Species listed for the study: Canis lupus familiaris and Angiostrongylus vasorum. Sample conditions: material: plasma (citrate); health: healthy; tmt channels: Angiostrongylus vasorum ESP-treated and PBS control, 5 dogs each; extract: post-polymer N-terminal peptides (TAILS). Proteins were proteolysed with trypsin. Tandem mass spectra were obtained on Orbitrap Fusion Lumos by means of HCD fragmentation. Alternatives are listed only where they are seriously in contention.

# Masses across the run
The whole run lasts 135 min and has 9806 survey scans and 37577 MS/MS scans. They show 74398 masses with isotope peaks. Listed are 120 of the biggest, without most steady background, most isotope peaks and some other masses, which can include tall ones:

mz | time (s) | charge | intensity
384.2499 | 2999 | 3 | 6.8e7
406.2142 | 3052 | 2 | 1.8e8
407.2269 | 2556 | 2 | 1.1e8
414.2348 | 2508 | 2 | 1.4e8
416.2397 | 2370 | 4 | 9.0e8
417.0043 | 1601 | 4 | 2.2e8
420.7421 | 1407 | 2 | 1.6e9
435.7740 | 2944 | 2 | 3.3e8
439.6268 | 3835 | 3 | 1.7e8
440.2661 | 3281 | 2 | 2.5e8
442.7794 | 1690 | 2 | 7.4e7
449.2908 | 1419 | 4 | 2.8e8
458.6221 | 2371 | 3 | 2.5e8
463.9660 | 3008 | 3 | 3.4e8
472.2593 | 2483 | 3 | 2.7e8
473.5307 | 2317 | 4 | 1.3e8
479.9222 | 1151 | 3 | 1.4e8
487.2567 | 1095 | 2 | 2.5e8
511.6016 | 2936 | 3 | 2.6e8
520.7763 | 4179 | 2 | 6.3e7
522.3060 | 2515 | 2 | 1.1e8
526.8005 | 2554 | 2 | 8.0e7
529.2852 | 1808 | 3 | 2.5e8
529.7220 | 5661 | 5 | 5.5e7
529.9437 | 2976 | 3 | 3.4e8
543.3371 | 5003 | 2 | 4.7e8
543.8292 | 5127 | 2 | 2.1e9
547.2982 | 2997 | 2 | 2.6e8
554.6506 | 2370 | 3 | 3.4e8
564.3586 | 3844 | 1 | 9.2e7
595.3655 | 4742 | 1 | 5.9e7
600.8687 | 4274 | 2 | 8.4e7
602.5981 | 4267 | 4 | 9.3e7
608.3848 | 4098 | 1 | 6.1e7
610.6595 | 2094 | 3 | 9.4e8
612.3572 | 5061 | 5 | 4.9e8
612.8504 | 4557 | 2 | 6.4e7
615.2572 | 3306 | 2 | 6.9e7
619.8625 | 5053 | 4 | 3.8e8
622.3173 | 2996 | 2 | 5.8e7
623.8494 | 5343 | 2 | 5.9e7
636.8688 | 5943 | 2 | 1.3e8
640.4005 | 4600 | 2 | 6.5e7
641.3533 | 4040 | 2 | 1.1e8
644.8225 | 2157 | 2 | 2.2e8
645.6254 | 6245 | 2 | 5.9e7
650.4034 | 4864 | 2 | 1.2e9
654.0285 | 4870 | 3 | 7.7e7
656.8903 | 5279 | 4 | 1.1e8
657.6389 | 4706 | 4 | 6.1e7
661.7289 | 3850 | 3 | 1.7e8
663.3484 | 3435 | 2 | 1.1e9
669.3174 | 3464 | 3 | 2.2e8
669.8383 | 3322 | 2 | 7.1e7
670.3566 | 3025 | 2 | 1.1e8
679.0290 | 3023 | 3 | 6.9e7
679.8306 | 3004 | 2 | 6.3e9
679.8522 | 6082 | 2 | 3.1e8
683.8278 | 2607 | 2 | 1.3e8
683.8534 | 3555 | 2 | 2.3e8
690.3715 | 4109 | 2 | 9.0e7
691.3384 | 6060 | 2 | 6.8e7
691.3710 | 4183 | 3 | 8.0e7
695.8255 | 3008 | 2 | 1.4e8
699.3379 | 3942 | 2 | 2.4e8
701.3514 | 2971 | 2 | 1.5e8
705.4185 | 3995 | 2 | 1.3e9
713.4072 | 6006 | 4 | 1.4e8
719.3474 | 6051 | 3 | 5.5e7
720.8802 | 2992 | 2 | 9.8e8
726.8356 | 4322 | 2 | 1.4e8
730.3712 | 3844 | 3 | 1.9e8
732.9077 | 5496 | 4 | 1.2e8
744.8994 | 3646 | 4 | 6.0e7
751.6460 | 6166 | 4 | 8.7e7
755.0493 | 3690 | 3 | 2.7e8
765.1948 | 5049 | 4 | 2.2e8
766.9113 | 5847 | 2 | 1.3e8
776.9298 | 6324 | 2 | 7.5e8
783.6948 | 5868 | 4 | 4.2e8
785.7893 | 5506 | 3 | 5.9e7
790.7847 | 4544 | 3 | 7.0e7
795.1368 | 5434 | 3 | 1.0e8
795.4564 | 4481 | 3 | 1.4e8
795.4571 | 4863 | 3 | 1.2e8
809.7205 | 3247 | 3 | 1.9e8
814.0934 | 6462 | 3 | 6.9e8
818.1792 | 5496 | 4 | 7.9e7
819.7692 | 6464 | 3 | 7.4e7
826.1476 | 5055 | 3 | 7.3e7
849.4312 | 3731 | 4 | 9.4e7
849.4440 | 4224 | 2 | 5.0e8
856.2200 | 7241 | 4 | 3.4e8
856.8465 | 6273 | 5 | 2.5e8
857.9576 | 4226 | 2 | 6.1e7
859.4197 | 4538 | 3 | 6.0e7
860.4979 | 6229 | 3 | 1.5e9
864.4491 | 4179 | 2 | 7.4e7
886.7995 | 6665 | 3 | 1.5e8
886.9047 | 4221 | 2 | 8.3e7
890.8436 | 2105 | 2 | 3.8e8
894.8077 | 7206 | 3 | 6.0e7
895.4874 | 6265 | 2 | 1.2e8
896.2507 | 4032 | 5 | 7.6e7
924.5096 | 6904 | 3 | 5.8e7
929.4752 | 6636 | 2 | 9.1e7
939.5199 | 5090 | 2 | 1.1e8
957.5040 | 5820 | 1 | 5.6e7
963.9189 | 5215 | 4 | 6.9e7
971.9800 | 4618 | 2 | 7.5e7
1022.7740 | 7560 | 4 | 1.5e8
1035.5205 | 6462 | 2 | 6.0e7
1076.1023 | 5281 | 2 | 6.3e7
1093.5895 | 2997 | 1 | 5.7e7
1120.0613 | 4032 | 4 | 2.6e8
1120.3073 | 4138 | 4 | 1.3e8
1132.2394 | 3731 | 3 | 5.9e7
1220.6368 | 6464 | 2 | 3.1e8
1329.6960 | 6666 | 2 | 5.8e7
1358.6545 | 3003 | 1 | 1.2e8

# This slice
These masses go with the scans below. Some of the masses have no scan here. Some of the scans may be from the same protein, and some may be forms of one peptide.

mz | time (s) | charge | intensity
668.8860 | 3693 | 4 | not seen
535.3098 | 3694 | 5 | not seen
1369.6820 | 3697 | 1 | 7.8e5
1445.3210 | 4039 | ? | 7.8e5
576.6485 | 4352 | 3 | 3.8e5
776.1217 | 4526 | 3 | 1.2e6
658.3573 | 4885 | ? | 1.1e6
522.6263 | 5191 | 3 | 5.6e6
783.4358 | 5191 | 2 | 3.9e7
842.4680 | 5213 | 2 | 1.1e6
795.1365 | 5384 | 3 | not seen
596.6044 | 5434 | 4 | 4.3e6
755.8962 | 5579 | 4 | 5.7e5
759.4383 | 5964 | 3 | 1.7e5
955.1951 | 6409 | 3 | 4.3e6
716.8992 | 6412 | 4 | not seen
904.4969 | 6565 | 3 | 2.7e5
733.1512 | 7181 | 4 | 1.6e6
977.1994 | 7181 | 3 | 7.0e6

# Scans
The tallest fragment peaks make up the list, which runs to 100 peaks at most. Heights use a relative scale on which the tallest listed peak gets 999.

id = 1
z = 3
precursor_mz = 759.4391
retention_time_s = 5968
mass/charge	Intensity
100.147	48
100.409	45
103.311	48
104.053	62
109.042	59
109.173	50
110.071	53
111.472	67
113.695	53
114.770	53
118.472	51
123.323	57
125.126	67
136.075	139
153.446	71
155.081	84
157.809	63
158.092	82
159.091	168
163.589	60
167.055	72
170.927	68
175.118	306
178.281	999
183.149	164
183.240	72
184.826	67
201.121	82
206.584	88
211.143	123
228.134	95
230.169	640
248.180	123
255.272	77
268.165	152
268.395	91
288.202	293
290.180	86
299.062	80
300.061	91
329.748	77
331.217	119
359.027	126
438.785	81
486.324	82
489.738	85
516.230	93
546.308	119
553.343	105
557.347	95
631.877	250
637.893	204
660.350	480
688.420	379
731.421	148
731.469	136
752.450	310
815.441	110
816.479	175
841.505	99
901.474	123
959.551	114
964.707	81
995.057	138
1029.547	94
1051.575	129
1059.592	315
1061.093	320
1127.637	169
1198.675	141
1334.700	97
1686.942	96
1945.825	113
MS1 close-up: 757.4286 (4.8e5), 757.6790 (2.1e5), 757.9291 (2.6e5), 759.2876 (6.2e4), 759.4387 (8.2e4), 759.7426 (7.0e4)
Sequences that fit:
1. [+229.1629]-ETFNK[+229.1629]ALLQQVEELR	0.99
Fragment assignments: {"y1": 175.118, "y2": 288.202, "y7": 901.474, "y9": 1127.637, "y10": 1198.675, "y14^2+": 959.551, "b7^2+": 631.877, "b8^2+": 688.420, "b9^2+": 752.450, "b10^2+": 816.479, "b13^2+": 995.057, "y1-NH3": 158.092, "a1": 331.217, "tag ion": 230.169}

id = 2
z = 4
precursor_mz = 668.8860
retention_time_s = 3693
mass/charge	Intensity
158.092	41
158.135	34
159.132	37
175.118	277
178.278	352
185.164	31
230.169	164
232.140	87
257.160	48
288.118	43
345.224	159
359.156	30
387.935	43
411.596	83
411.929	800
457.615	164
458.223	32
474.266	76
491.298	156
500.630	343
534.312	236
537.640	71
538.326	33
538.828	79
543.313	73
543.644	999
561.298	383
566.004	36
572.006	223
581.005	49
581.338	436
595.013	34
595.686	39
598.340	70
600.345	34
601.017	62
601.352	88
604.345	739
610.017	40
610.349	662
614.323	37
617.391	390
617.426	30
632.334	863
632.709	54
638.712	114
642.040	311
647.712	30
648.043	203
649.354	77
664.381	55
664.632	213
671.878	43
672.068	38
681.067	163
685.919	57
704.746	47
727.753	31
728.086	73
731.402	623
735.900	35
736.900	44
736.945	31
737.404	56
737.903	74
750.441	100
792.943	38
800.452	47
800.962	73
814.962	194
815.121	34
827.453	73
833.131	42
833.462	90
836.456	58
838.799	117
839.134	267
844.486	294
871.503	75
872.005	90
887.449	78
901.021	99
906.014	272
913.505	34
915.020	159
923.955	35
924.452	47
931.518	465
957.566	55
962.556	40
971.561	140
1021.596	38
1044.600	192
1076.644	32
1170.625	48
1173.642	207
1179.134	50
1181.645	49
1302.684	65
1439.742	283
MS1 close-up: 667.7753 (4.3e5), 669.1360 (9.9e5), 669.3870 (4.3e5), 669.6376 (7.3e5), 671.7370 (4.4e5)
Sequences that fit:
1. [+229.1629]-SK[+229.1629]SK[+229.1629]DHEELSLVASEAVR	0.99
Fragment assignments: {"y1": 175.118, "y3": 345.224, "y4": 474.266, "y5": 561.298, "y6": 632.334, "y7": 731.402, "y8": 844.486, "y9": 931.518, "y10": 1044.600, "y11": 1173.642, "y12": 1302.684, "y13": 1439.742, "b5^2+": 617.391, "b5^3+": 411.929, "b6^2+": 685.919, "b6^3+": 457.615, "b7^2+": 750.441, "b7^3+": 500.630, "b8^2+": 814.962, "b8^3+": 543.644, "b9^2+": 871.503, "b9^3+": 581.338, "b10^2+": 915.020, "b10^3+": 610.349, "b11^2+": 971.561, "b11^3+": 648.043, "b12^3+": 681.067, "b13^3+": 704.746, "b16^3+": 800.452, "y1-NH3": 158.092, "y2-NH3": 257.160, "y6-H2O": 614.323, "y8-NH3": 827.453, "y9-H2O": 913.505, "b10-H2O^2+": 906.014, "b11-H2O^2+": 962.556, "precursor-H2O^4+": 664.381, "precursor-NH3^4+": 664.632, "int(ASE)": 288.118, "int(ASEA)": 359.156, "tag ion": 230.169, "b9^2+ iso1": 872.005}

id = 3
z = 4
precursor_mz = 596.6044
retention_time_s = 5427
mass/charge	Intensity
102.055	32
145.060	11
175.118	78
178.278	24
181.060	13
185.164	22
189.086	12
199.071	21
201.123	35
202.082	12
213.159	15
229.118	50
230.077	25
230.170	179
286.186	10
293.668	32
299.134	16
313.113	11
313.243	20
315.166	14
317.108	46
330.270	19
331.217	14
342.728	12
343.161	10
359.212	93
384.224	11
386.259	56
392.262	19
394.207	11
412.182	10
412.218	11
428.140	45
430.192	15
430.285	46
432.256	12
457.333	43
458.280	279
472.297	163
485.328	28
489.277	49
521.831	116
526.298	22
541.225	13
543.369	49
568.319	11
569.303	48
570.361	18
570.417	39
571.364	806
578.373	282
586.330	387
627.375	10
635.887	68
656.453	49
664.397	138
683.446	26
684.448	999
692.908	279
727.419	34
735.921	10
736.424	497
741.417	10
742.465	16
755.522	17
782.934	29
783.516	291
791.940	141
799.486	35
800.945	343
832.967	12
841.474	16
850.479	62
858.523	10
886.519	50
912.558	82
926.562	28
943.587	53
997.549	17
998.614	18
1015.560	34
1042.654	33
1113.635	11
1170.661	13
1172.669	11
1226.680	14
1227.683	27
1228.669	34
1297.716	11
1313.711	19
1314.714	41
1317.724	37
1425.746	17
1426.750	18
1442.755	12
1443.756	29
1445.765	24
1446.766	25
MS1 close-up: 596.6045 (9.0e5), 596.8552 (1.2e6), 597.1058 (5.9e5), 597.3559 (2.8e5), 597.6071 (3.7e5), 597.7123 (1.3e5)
Sequences that fit: no confident match

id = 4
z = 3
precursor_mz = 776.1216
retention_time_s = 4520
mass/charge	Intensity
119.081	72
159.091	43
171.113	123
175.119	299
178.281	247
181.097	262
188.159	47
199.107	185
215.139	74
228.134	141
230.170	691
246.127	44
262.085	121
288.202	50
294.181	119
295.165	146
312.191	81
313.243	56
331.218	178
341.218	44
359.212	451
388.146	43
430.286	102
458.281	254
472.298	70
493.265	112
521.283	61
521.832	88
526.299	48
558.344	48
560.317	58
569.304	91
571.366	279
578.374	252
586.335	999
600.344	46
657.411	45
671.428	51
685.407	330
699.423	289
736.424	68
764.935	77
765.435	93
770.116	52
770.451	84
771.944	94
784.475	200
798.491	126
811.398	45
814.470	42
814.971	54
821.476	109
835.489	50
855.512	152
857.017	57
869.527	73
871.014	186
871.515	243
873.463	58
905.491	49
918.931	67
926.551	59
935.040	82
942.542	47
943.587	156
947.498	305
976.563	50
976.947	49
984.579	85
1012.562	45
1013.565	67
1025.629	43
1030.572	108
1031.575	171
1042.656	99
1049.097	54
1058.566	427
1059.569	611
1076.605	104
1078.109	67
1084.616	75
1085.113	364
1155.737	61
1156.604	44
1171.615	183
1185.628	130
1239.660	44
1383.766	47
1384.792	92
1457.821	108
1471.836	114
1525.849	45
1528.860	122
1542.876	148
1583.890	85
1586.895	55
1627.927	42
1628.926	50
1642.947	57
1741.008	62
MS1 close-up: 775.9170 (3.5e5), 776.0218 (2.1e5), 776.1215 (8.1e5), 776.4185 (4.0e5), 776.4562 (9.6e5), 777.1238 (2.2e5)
Sequences that fit:
1. [+229.1629]-EVQLVGSGGDLVK[+229.1629]PGGSLR	0.75
2. something unlisted	0.25
Fragment assignments: {"y1": 175.119, "y2": 288.202, "y7": 943.587, "y7^2+": 472.298, "y8": 1042.656, "y8^2+": 521.832, "y9": 1155.737, "y9^2+": 578.374, "y13": 1471.836, "y13^2+": 736.424, "y14": 1528.860, "y14^2+": 764.935, "y15": 1627.927, "y15^2+": 814.470, "y17^2+": 935.040, "y18^2+": 984.579, "b1": 359.212, "b2": 458.281, "b3": 586.335, "b4": 699.423, "b5": 798.491, "b6": 855.512, "b7": 942.542, "b10": 1171.615, "b12": 1383.766, "b13": 1741.008, "b13^2+": 871.014, "b16^2+": 976.563, "y8-NH3": 1025.629, "a1": 331.218, "a2": 430.286, "a3": 558.344, "a4": 671.428, "precursor-H2O^3+": 770.116, "precursor-NH3^3+": 770.451, "int(VQ)": 228.134, "int(VQL)": 341.218, "tag ion": 230.170, "y14^2+ iso1": 765.435, "y15^2+ iso1": 814.971, "b13^2+ iso1": 871.515, "y15 iso1": 1628.926}

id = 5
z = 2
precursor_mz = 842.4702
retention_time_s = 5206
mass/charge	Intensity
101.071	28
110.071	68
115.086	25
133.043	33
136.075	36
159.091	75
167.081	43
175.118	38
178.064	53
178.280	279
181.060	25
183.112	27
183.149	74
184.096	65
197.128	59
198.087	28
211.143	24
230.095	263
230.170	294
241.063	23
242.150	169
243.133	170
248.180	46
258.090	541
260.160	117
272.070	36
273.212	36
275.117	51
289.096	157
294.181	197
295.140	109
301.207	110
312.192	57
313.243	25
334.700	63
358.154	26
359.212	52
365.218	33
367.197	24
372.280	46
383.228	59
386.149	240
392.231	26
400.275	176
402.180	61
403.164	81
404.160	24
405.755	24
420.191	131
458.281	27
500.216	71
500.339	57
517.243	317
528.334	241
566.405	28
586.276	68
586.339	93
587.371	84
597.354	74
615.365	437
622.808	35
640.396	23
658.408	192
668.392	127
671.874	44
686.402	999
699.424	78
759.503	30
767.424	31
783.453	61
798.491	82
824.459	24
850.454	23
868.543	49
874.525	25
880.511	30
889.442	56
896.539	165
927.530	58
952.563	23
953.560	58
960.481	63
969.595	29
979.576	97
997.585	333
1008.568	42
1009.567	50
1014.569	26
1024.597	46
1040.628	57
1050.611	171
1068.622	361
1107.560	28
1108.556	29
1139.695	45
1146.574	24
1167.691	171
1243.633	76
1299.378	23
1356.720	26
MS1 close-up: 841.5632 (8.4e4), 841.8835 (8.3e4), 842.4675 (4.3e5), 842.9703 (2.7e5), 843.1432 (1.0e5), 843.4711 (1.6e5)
Sequences that fit:
1. [+229.1629]-AVQSAPITAVPC[+57.0215]QL	0.99
Fragment assignments: {"y2": 260.160, "y3": 420.191, "y4": 517.243, "b1": 301.207, "b2": 400.275, "b3": 528.334, "b4": 615.365, "b5": 686.402, "b6": 783.453, "b7": 896.539, "b8": 997.585, "b9": 1068.622, "b10": 1167.691, "y2-H2O": 242.150, "y2-NH3": 243.133, "y3-H2O": 402.180, "y3-NH3": 403.164, "y4-NH3": 500.216, "b4-H2O": 597.354, "b5-H2O": 668.392, "b8-H2O": 979.576, "b9-H2O": 1050.611, "a1": 273.212, "a2": 372.280, "a3": 500.339, "a4": 587.371, "a5": 658.408, "a7": 868.543, "a8": 969.595, "a9": 1040.628, "a10": 1139.695, "int(PI-CO)": 183.149, "int(VP)": 197.128, "int(PI)": 211.143, "int(PC[+57.0215]-CO)": 230.095, "int(PC[+57.0215])": 258.090, "int(C[+57.0215]Q)": 289.096, "int(PIT-H2O)": 294.181, "int(PIT)": 312.192, "int(APIT)": 383.228, "int(PC[+57.0215]Q)": 386.149, "imm. Q": 101.071, "imm. C(cam)": 133.043, "tag ion": 230.170}

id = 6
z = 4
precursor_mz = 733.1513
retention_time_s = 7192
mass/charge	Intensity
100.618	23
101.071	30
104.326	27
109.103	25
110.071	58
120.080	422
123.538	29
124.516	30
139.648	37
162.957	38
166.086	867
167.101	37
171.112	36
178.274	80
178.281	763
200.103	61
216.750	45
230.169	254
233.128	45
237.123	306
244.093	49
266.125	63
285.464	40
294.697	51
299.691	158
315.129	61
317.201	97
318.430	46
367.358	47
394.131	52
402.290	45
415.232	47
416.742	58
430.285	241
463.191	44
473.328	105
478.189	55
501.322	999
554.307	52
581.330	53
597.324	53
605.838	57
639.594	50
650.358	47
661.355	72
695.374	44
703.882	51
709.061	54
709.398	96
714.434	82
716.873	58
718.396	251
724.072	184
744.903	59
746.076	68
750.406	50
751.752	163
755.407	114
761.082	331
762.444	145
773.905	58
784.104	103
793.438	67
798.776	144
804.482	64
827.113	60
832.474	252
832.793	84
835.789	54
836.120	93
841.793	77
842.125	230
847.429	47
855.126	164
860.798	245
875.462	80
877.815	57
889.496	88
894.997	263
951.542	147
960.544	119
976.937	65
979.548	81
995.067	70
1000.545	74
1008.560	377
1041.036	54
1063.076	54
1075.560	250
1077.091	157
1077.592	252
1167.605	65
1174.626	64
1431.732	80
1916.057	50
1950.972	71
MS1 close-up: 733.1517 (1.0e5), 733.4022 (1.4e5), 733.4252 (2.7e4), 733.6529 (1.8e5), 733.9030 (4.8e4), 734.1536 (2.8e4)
Sequences that fit:
1. [+229.1629]-SLAPYAQDVQEK[+229.1629]LNHQLEGLAF	0.99
Fragment assignments: {"y1": 166.086, "y2": 237.123, "b1": 317.201, "b2": 430.285, "b3": 501.322, "b6": 832.474, "b8": 1075.560, "b9": 1174.626, "b11": 1431.732, "b12^2+": 894.997, "b13^2+": 951.542, "b14^2+": 1008.560, "b15^2+": 1077.091, "b15^3+": 718.396, "b16^3+": 761.082, "b17^3+": 798.776, "b18^3+": 841.793, "b19^3+": 860.798, "y16-NH3^2+": 1041.036, "a2": 402.290, "a3": 473.328, "a6": 804.482, "int(GL)": 171.112, "int(AQ)": 200.103, "int(QD)": 244.093, "int(HQ)": 266.125, "int(AQD)": 315.129, "int(YAQD)": 478.189, "int(VQEK[+229.1629])": 714.434, "imm. Q": 101.071, "imm. H": 110.071, "imm. F": 120.080, "tag ion": 230.169, "b15^2+ iso1": 1077.592}

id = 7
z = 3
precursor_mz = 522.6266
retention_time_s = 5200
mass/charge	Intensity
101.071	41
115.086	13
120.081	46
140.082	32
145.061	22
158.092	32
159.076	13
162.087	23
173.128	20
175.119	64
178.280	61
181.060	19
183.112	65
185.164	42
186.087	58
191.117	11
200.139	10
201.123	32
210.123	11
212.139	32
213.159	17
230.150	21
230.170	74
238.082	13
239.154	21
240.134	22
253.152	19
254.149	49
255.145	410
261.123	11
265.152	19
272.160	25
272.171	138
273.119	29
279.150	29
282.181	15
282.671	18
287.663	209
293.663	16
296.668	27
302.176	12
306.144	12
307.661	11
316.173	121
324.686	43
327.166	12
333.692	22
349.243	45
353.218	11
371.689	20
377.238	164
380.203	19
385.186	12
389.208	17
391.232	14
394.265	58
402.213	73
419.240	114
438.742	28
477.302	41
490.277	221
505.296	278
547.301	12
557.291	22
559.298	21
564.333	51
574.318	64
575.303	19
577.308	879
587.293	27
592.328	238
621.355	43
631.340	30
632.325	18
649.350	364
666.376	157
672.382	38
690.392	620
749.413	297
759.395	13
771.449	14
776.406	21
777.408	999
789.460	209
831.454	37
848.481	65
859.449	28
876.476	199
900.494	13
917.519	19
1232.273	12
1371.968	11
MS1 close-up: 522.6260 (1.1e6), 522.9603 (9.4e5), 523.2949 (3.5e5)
Sequences that fit:
1. [+229.1629]-FQSGQVLSAFPR	0.99
Fragment assignments: {"y1": 175.119, "y2": 272.171, "y3": 419.240, "y3^2+": 210.123, "y4": 490.277, "y5": 577.308, "y6": 690.392, "y7": 789.460, "y8": 917.519, "b1": 377.238, "b2": 505.296, "b3": 592.328, "b4": 649.350, "b5": 777.408, "b6": 876.476, "y1-NH3": 158.092, "y2-NH3": 255.145, "y3-NH3": 402.213, "y5-H2O": 559.298, "y6-H2O": 672.382, "y7-H2O": 771.449, "y8-NH3": 900.494, "b3-H2O": 574.318, "b3-NH3": 575.303, "b4-H2O": 631.340, "b4-NH3": 632.325, "b5-H2O": 759.395, "b6-NH3": 859.449, "a1": 349.243, "a2": 477.302, "a3": 564.333, "a4": 621.355, "a5": 749.413, "a6": 848.481, "int(SG)": 145.061, "int(SA)": 159.076, "int(LS-CO)": 173.128, "int(LS-H2O)": 183.112, "int(VL-CO)": 185.164, "int(GQ)": 186.087, "int(LS)": 201.123, "int(VL)": 213.159, "int(LSA-H2O)": 254.149, "int(LSA)": 272.160, "int(QSG)": 273.119, "int(SAF)": 306.144, "imm. Q": 101.071, "imm. F": 120.081, "tag ion": 230.170}

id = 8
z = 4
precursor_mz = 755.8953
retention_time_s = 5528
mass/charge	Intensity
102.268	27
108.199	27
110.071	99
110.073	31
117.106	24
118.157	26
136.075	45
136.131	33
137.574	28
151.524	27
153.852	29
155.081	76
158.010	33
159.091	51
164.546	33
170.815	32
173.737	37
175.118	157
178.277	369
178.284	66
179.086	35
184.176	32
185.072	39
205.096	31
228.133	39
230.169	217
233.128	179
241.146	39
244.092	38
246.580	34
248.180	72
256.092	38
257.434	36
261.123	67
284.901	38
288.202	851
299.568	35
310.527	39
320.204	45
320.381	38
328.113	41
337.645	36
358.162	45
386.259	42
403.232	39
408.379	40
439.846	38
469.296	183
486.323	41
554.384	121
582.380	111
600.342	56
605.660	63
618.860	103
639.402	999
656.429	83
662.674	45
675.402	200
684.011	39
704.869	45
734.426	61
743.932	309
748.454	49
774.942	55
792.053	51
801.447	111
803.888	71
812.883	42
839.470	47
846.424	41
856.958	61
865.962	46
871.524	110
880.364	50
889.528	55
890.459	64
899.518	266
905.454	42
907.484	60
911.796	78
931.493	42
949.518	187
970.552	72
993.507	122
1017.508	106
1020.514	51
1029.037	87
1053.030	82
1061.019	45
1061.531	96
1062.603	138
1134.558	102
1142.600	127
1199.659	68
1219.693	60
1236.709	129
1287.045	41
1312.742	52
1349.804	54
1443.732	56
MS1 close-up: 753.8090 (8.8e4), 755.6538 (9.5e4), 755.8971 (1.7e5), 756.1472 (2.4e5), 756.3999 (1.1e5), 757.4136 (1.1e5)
Sequences that fit:
1. QK[+229.1629]LGPYAGDMEDHLSFLEK[+229.1629]DLR	0.90
Fragment assignments: {"y1": 175.118, "y2": 288.202, "y3": 403.232, "y5": 889.528, "y8": 1236.709, "y8^2+": 618.860, "y9": 1349.804, "y9^2+": 675.402, "y10^2+": 743.932, "y11^2+": 801.447, "y12^2+": 865.962, "y13^2+": 931.493, "y15^2+": 1017.508, "y16^2+": 1053.030, "y17^2+": 1134.558, "b2": 486.323, "b4": 656.429, "b20^3+": 911.796, "y5-H2O": 871.524, "y8-NH3": 1219.693, "y12-H2O^2+": 856.958, "b2-NH3": 469.296, "b3-NH3": 582.380, "b4-NH3": 639.402, "b4-NH3^2+": 320.204, "b6-NH3": 899.518, "b7-NH3": 970.552, "b9-NH3": 1142.600, "int(GP)": 155.081, "int(PY-CO)": 233.128, "int(AGD)": 244.092, "int(PY)": 261.123, "imm. H": 110.071, "imm. Y": 136.075, "tag ion": 230.169}

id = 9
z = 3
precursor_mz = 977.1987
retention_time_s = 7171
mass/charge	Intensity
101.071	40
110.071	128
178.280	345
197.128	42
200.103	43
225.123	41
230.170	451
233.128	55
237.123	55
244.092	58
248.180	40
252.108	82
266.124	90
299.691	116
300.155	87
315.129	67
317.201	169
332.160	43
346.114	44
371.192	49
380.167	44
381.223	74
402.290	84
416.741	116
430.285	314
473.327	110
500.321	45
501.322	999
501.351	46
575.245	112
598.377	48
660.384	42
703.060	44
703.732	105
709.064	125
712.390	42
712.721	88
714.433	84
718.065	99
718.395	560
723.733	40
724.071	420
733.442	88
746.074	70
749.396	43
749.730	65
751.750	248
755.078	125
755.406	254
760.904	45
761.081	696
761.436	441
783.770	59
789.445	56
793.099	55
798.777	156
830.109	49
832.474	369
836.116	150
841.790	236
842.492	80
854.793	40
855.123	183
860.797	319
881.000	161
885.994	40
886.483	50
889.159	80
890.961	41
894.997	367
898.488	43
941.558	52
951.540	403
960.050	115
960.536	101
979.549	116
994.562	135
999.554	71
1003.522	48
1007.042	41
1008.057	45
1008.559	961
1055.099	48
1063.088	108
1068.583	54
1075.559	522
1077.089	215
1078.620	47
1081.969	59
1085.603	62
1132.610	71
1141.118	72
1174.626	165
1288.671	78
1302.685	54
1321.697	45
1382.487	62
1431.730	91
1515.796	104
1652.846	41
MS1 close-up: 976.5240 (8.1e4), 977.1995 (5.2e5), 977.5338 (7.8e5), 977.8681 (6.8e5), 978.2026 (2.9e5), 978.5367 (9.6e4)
Same neutral mass as scan 6, at another charge and at about the same time. The peaks in common include that scan's b8, b9, b11, b12^2+, b13^2+, b14^2+, b15^2+ and y2.
Sequences that fit:
1. [+229.1629]-SLAPYAQDVQEK[+229.1629]LNHQLEGLAF	0.99
Fragment assignments: {"y2": 237.123, "b1": 317.201, "b2": 430.285, "b3": 501.322, "b4": 598.377, "b5": 761.436, "b6": 832.474, "b7": 960.536, "b8": 1075.559, "b9": 1174.626, "b10": 1302.685, "b11": 1431.730, "b12^2+": 894.997, "b13^2+": 951.540, "b14^2+": 1008.559, "b15^2+": 1077.089, "b16^2+": 1141.118, "b12-H2O^2+": 885.994, "b12-NH3^2+": 886.483, "b14-H2O^2+": 999.554, "b15-NH3^2+": 1068.583, "b16-NH3^2+": 1132.610, "a2": 402.290, "a3": 473.327, "a5": 733.442, "int(AQ)": 200.103, "int(QD)": 244.092, "int(NH)": 252.108, "int(HQ)": 266.124, "int(LEG)": 300.155, "int(AQD)": 315.129, "int(APY)": 332.160, "int(QLE)": 371.192, "int(NHQ)": 380.167, "int(PYAQD)": 575.245, "int(VQEK[+229.1629])": 714.433, "imm. Q": 101.071, "imm. H": 110.071, "tag ion": 230.170}

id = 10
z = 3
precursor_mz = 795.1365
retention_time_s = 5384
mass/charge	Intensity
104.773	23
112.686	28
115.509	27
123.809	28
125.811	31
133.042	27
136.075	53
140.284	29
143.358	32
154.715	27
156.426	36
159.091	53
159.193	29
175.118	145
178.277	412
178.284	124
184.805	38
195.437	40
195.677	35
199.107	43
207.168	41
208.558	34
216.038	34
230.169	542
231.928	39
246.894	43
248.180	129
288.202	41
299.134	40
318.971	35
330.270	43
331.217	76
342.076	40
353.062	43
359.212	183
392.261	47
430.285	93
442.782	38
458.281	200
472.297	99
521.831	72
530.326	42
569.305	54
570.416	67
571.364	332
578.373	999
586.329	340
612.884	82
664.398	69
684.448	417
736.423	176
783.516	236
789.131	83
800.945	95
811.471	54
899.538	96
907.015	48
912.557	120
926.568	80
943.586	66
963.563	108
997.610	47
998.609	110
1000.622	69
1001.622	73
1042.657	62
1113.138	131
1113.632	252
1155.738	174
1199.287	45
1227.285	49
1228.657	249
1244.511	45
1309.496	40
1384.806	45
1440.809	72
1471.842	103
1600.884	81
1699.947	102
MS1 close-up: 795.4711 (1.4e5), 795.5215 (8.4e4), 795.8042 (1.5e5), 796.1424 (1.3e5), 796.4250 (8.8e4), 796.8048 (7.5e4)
Sequences that fit:
1. [+229.1629]-ENLK[+229.1629]VLSVK[+229.1629]FDDMR with an M+2 precursor	0.35
2. something unlisted	0.65
Fragment assignments: {"y1": 175.118, "b1": 359.212, "b3": 586.329, "b4": 943.586, "b4^2+": 472.297, "b5": 1042.657, "b5^2+": 521.831, "b6": 1155.738, "b6^2+": 578.373, "b3-NH3": 569.305, "b4-NH3": 926.568, "b7-H2O^2+": 612.884, "a1": 331.217, "tag ion": 230.169}

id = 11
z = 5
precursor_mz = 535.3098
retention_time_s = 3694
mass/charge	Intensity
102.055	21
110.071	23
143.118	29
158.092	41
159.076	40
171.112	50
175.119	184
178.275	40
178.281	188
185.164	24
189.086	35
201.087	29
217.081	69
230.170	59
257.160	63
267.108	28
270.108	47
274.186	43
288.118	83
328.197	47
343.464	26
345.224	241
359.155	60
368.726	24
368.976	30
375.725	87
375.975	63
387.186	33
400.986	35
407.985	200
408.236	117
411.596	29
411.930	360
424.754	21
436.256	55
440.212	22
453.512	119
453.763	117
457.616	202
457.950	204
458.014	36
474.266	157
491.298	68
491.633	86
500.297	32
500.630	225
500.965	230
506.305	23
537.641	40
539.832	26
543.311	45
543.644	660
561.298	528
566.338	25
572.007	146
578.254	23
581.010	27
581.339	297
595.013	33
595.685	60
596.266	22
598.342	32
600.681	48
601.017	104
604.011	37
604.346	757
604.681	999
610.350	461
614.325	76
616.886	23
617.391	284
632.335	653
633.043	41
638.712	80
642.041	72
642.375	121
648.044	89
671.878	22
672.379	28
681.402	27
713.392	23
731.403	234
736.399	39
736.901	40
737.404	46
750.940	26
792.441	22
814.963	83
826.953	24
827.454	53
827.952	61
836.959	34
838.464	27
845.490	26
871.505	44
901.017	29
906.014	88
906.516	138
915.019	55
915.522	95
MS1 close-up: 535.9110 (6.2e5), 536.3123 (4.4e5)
The same neutral mass as scan 2, at another charge and at about the same time. Shared peaks include that scan's b10^3+, b11^3+, y1, y3, y4, y5, y6 and y7.
Sequences that fit:
1. [+229.1629]-SK[+229.1629]SK[+229.1629]DHEELSLVASEAVR	0.99
Fragment assignments: {"y1": 175.119, "y2": 274.186, "y3": 345.224, "y4": 474.266, "y5": 561.298, "y6": 632.335, "y7": 731.403, "b5^2+": 617.391, "b5^3+": 411.930, "b6^3+": 457.616, "b7^3+": 500.630, "b8^2+": 814.963, "b8^3+": 543.644, "b9^2+": 871.505, "b9^3+": 581.339, "b10^2+": 915.019, "b10^3+": 610.350, "b11^3+": 648.044, "y1-NH3": 158.092, "y2-NH3": 257.160, "y3-NH3": 328.197, "y6-H2O": 614.325, "y7-H2O": 713.392, "y8-NH3": 827.454, "b10-H2O^2+": 906.014, "int(VA-CO)": 143.118, "int(AS)": 159.076, "int(VA)": 171.112, "int(SE-CO)": 189.086, "int(EA)": 201.087, "int(SE)": 217.081, "int(HE)": 267.108, "int(ASE-H2O)": 270.108, "int(ASE)": 288.118, "int(ASEA)": 359.155, "int(VASE)": 387.186, "imm. E": 102.055, "imm. H": 110.071, "tag ion": 230.170, "b6^3+ iso1": 457.950, "b7^3+ iso1": 500.965, "b10-H2O^2+ iso1": 906.516, "b10^2+ iso1": 915.522}

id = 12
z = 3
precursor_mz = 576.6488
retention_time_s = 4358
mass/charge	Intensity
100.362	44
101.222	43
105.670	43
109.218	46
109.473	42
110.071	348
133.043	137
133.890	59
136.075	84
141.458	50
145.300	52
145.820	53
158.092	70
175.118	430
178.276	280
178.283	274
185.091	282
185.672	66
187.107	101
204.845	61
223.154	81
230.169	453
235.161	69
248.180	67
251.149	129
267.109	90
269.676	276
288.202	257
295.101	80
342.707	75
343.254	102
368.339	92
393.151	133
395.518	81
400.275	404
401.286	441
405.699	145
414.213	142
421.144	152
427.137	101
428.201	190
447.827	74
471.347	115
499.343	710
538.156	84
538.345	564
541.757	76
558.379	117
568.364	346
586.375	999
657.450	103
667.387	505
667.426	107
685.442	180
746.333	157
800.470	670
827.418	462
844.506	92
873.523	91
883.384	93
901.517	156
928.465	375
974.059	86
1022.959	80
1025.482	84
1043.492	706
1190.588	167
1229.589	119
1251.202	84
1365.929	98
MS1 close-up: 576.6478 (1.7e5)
Sequences that fit:
1. [+229.1629]-LGVSVDTC[+57.0215]EHILR	0.99
Fragment assignments: {"y1": 175.118, "y2": 288.202, "y3": 401.286, "y4": 538.345, "y4^2+": 269.676, "y5": 667.387, "y6": 827.418, "y6^2+": 414.213, "y7": 928.465, "y8": 1043.492, "y10": 1229.589, "b1": 343.254, "b2": 400.275, "b3": 499.343, "b4": 586.375, "b5": 685.442, "b6": 800.470, "b7": 901.517, "b9": 1190.588, "y1-NH3": 158.092, "y6-NH3^2+": 405.699, "y8-H2O": 1025.482, "b4-H2O": 568.364, "b5-H2O": 667.426, "a3": 471.347, "a4": 558.379, "a5": 657.450, "a7": 873.523, "int(VS)": 187.107, "int(HI-CO)": 223.154, "int(HI)": 251.149, "int(EH)": 267.109, "int(C[+57.0215]EH)": 427.137, "imm. H": 110.071, "imm. C(cam)": 133.043, "tag ion": 230.169}

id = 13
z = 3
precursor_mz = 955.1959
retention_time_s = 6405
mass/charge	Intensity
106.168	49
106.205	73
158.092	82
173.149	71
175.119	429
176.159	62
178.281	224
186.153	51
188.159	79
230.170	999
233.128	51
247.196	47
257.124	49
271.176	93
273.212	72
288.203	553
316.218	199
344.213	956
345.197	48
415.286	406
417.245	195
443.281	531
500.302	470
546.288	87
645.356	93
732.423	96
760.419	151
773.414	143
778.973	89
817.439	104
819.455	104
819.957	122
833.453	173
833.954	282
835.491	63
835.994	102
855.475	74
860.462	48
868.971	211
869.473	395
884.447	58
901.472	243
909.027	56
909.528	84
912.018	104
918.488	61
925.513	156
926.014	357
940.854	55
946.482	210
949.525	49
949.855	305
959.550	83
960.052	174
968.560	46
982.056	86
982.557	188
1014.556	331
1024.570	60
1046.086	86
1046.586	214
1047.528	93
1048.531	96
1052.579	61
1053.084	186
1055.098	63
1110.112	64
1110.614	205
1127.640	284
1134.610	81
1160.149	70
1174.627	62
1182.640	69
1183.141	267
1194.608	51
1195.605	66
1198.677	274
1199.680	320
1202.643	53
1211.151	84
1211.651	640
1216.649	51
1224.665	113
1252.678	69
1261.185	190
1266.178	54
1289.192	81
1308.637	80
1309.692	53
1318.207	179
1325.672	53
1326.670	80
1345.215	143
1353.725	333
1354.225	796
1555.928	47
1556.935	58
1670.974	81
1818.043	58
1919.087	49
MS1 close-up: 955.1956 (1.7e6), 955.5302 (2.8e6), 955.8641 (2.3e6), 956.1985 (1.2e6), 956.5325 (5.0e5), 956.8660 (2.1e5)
Compared with scan 1, this peptide measures about 587.27 Da heavier. Shared peaks include scan 1's y1, y2, y7, y9, y10 and y14^2+. Moved by the same mass, divided by the ion's charge: scan 1's b7^2+ to 925.513 (b13^2+ here), b8^2+ to 982.056 (b14^2+ here), b9^2+ to 1046.086 (b15^2+ here), b10^2+ to 1110.112 (b16^2+ here).
Sequences that fit:
1. [+229.1629]-NVGPYGETFNK[+229.1629]ALLQQVEELR	0.99
Fragment assignments: {"y1": 175.119, "y2": 288.203, "y3": 417.245, "y4": 546.288, "y5": 645.356, "y6": 773.414, "y7": 901.472, "y8": 1014.556, "y9": 1127.640, "y10": 1198.677, "y11": 1555.928, "y12^2+": 835.491, "y13^2+": 909.027, "y14^2+": 959.550, "y16^2+": 1052.579, "y18^2+": 1182.640, "y19^2+": 1211.151, "b1": 344.213, "b2": 443.281, "b3": 500.302, "b5": 760.419, "b6": 817.439, "b7": 946.482, "b8": 1047.528, "b9": 1194.608, "b10": 1308.637, "b11^2+": 833.453, "b12^2+": 868.971, "b13^2+": 925.513, "b14^2+": 982.056, "b15^2+": 1046.086, "b16^2+": 1110.112, "y1-NH3": 158.092, "y2-NH3": 271.176, "y7-NH3": 884.447, "y9-NH3": 1110.614, "y19-NH3^2+": 1202.643, "b12-NH3^2+": 860.462, "a1": 316.218, "a2": 415.286, "a5": 732.423, "a7": 918.488, "precursor-NH3^3+": 949.525, "int(QQ)": 257.124, "tag ion": 230.170, "b11^2+ iso1": 833.954, "y12^2+ iso1": 835.994, "b12^2+ iso1": 869.473, "y13^2+ iso1": 909.528, "y14^2+ iso1": 960.052, "b14^2+ iso1": 982.557, "b8 iso1": 1048.531, "b9 iso1": 1195.605, "y10 iso1": 1199.680, "y11 iso1": 1556.935}

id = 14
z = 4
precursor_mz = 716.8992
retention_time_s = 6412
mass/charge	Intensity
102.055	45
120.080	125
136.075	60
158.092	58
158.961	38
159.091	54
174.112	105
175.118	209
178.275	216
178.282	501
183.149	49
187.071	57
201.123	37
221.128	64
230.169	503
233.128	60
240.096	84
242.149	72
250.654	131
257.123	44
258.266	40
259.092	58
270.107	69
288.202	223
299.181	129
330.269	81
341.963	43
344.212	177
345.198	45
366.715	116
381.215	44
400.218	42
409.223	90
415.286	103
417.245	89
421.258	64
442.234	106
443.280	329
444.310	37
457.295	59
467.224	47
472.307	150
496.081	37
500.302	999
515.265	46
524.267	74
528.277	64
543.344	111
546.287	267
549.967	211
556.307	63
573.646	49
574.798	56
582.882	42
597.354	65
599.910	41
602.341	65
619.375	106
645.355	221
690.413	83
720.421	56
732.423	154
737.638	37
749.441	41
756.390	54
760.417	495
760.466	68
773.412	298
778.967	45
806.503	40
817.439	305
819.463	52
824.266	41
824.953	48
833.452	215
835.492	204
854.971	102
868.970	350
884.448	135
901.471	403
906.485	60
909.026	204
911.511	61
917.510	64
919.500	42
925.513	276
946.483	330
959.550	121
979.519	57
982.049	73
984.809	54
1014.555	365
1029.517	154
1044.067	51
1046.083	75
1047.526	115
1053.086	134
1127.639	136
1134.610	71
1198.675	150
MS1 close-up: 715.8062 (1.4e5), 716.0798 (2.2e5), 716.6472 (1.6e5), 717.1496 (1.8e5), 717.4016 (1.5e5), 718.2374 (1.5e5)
Sequences that fit:
1. [+229.1629]-NVGPYGETFNK[+229.1629]ALLQQVEELR with an M+1 precursor	0.99
Fragment assignments: {"y1": 175.118, "y2": 288.202, "y3": 417.245, "y4": 546.287, "y5": 645.355, "y6": 773.412, "y7": 901.471, "y8": 1014.555, "y9": 1127.639, "y10": 1198.675, "y12^2+": 835.492, "y13^2+": 909.026, "y14^2+": 959.550, "b1": 344.212, "b2": 443.280, "b3": 500.302, "b4": 597.354, "b5": 760.417, "b6": 817.439, "b7": 946.483, "b8": 1047.526, "b11^2+": 833.452, "b12^2+": 868.970, "b13^2+": 925.513, "b14^2+": 982.049, "b15^2+": 1046.083, "y1-NH3": 158.092, "y3-NH3": 400.218, "y4-H2O": 528.277, "y6-NH3": 756.390, "y7-NH3": 884.448, "y7-H2O^2+": 442.234, "y16-NH3^2+": 1044.067, "b8-H2O": 1029.517, "a2": 415.286, "a3": 472.307, "a5": 732.423, "int(GE)": 187.071, "int(LQ)": 242.149, "int(QQ)": 257.123, "int(EE)": 259.092, "int(NK[+229.1629]A)": 543.344, "int(FNK[+229.1629])": 619.375, "int(FNK[+229.1629]A)": 690.413, "int(TFNK[+229.1629])": 720.421, "imm. E": 102.055, "imm. F": 120.080, "imm. Y": 136.075, "tag ion": 230.169}

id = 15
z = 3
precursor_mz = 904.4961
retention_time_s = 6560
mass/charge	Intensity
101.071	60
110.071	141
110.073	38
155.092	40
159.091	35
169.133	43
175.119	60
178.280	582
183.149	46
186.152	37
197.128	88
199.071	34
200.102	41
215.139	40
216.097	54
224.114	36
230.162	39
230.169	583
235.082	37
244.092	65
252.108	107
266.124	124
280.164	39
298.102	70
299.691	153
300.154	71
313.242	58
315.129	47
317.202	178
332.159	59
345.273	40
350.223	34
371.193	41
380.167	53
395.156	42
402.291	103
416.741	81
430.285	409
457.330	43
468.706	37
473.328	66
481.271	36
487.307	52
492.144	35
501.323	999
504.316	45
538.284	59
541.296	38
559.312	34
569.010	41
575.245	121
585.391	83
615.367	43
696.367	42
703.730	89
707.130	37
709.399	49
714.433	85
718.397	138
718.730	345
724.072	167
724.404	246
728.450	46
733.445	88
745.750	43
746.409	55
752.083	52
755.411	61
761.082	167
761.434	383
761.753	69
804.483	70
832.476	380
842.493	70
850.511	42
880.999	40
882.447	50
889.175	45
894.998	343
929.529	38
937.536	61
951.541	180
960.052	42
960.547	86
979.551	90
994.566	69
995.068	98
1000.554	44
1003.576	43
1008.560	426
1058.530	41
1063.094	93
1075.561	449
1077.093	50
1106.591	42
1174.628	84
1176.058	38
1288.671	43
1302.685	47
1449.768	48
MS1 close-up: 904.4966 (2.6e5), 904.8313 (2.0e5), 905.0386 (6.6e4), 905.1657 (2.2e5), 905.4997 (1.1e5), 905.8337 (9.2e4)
Against scan 9, this peptide measures about 218.11 Da lighter. Recurring here: scan 9's b6, b8, b9, b10, b12^2+, b13^2+, b14^2+ and b15^2+.
Sequences that fit:
1. [+229.1629]-SLAPYAQDVQEK[+229.1629]LNHQLEGL	0.99
Fragment assignments: {"y5": 559.312, "y6": 696.367, "b1": 317.202, "b2": 430.285, "b3": 501.323, "b5": 761.434, "b6": 832.476, "b8": 1075.561, "b9": 1174.628, "b10": 1302.685, "b12^2+": 894.998, "b13^2+": 951.541, "b14^2+": 1008.560, "b15^2+": 1077.093, "y3-H2O": 300.154, "y5-H2O": 541.296, "b8-NH3": 1058.530, "a2": 402.291, "a3": 473.328, "a5": 733.445, "a6": 804.483, "int(AQ)": 200.102, "int(QD-CO)": 216.097, "int(NH-CO)": 224.114, "int(QD)": 244.092, "int(NH)": 252.108, "int(HQ)": 266.124, "int(AQD)": 315.129, "int(APY)": 332.159, "int(QLE)": 371.193, "int(NHQ)": 380.167, "int(EK[+229.1629])": 487.307, "int(PYAQD)": 575.245, "int(K[+229.1629]LN)": 585.391, "int(QEK[+229.1629])": 615.367, "int(VQEK[+229.1629])": 714.433, "int(QEK[+229.1629]L)": 728.450, "imm. Q": 101.071, "imm. H": 110.071, "tag ion": 230.169}

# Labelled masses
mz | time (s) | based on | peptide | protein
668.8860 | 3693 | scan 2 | [+229.1629]-SK[+229.1629]SK[+229.1629]DHEELSLVASEAVR | CPB2
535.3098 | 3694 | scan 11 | [+229.1629]-SK[+229.1629]SK[+229.1629]DHEELSLVASEAVR | CPB2
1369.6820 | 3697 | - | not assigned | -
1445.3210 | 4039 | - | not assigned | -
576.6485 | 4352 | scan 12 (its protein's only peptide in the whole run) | [+229.1629]-LGVSVDTC[+57.0215]EHILR | C8B (rests on one peptide)
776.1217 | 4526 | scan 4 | [+229.1629]-EVQLVGSGGDLVK[+229.1629]PGGSLR (uncertain) | -
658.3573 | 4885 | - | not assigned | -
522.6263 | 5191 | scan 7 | [+229.1629]-FQSGQVLSAFPR | CPB2
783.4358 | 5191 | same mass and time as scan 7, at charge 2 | [+229.1629]-FQSGQVLSAFPR | CPB2
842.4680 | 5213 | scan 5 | [+229.1629]-AVQSAPITAVPC[+57.0215]QL | MACPF domain-containing protein (A0A8C0RAW4)
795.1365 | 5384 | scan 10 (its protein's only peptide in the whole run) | [+229.1629]-ENLK[+229.1629]VLSVK[+229.1629]FDDMR with an M+2 precursor (only a guess) | LRRC8C, if the peptide is right (rests on one peptide)
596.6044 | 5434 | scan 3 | not assigned | -
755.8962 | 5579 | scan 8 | QK[+229.1629]LGPYAGDMEDHLSFLEK[+229.1629]DLR | APOA4
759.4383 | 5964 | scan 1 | [+229.1629]-ETFNK[+229.1629]ALLQQVEELR | APOA4
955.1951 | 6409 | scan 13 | [+229.1629]-NVGPYGETFNK[+229.1629]ALLQQVEELR | APOA4
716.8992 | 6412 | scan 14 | [+229.1629]-NVGPYGETFNK[+229.1629]ALLQQVEELR with an M+1 precursor | APOA4
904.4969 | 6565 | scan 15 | [+229.1629]-SLAPYAQDVQEK[+229.1629]LNHQLEGL | APOA4
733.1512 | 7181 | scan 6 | [+229.1629]-SLAPYAQDVQEK[+229.1629]LNHQLEGLAF | APOA4
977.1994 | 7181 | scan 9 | [+229.1629]-SLAPYAQDVQEK[+229.1629]LNHQLEGLAF | APOA4

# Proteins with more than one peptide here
- Scans 1, 6, 8, 9, 13, 14 and 15: 5 peptides of Apolipoprotein A-IV (APOA4, E2RE76, Canis lupus). These scans cover residues 216-237 and 300-342 of its 378 residues.
- Scans 2, 7 and 11: 2 peptides of Carboxypeptidase B2 (CPB2, A0A8C0SRM1, Canis lupus). These scans cover residues 23-34 and 325-342 of its 423 residues.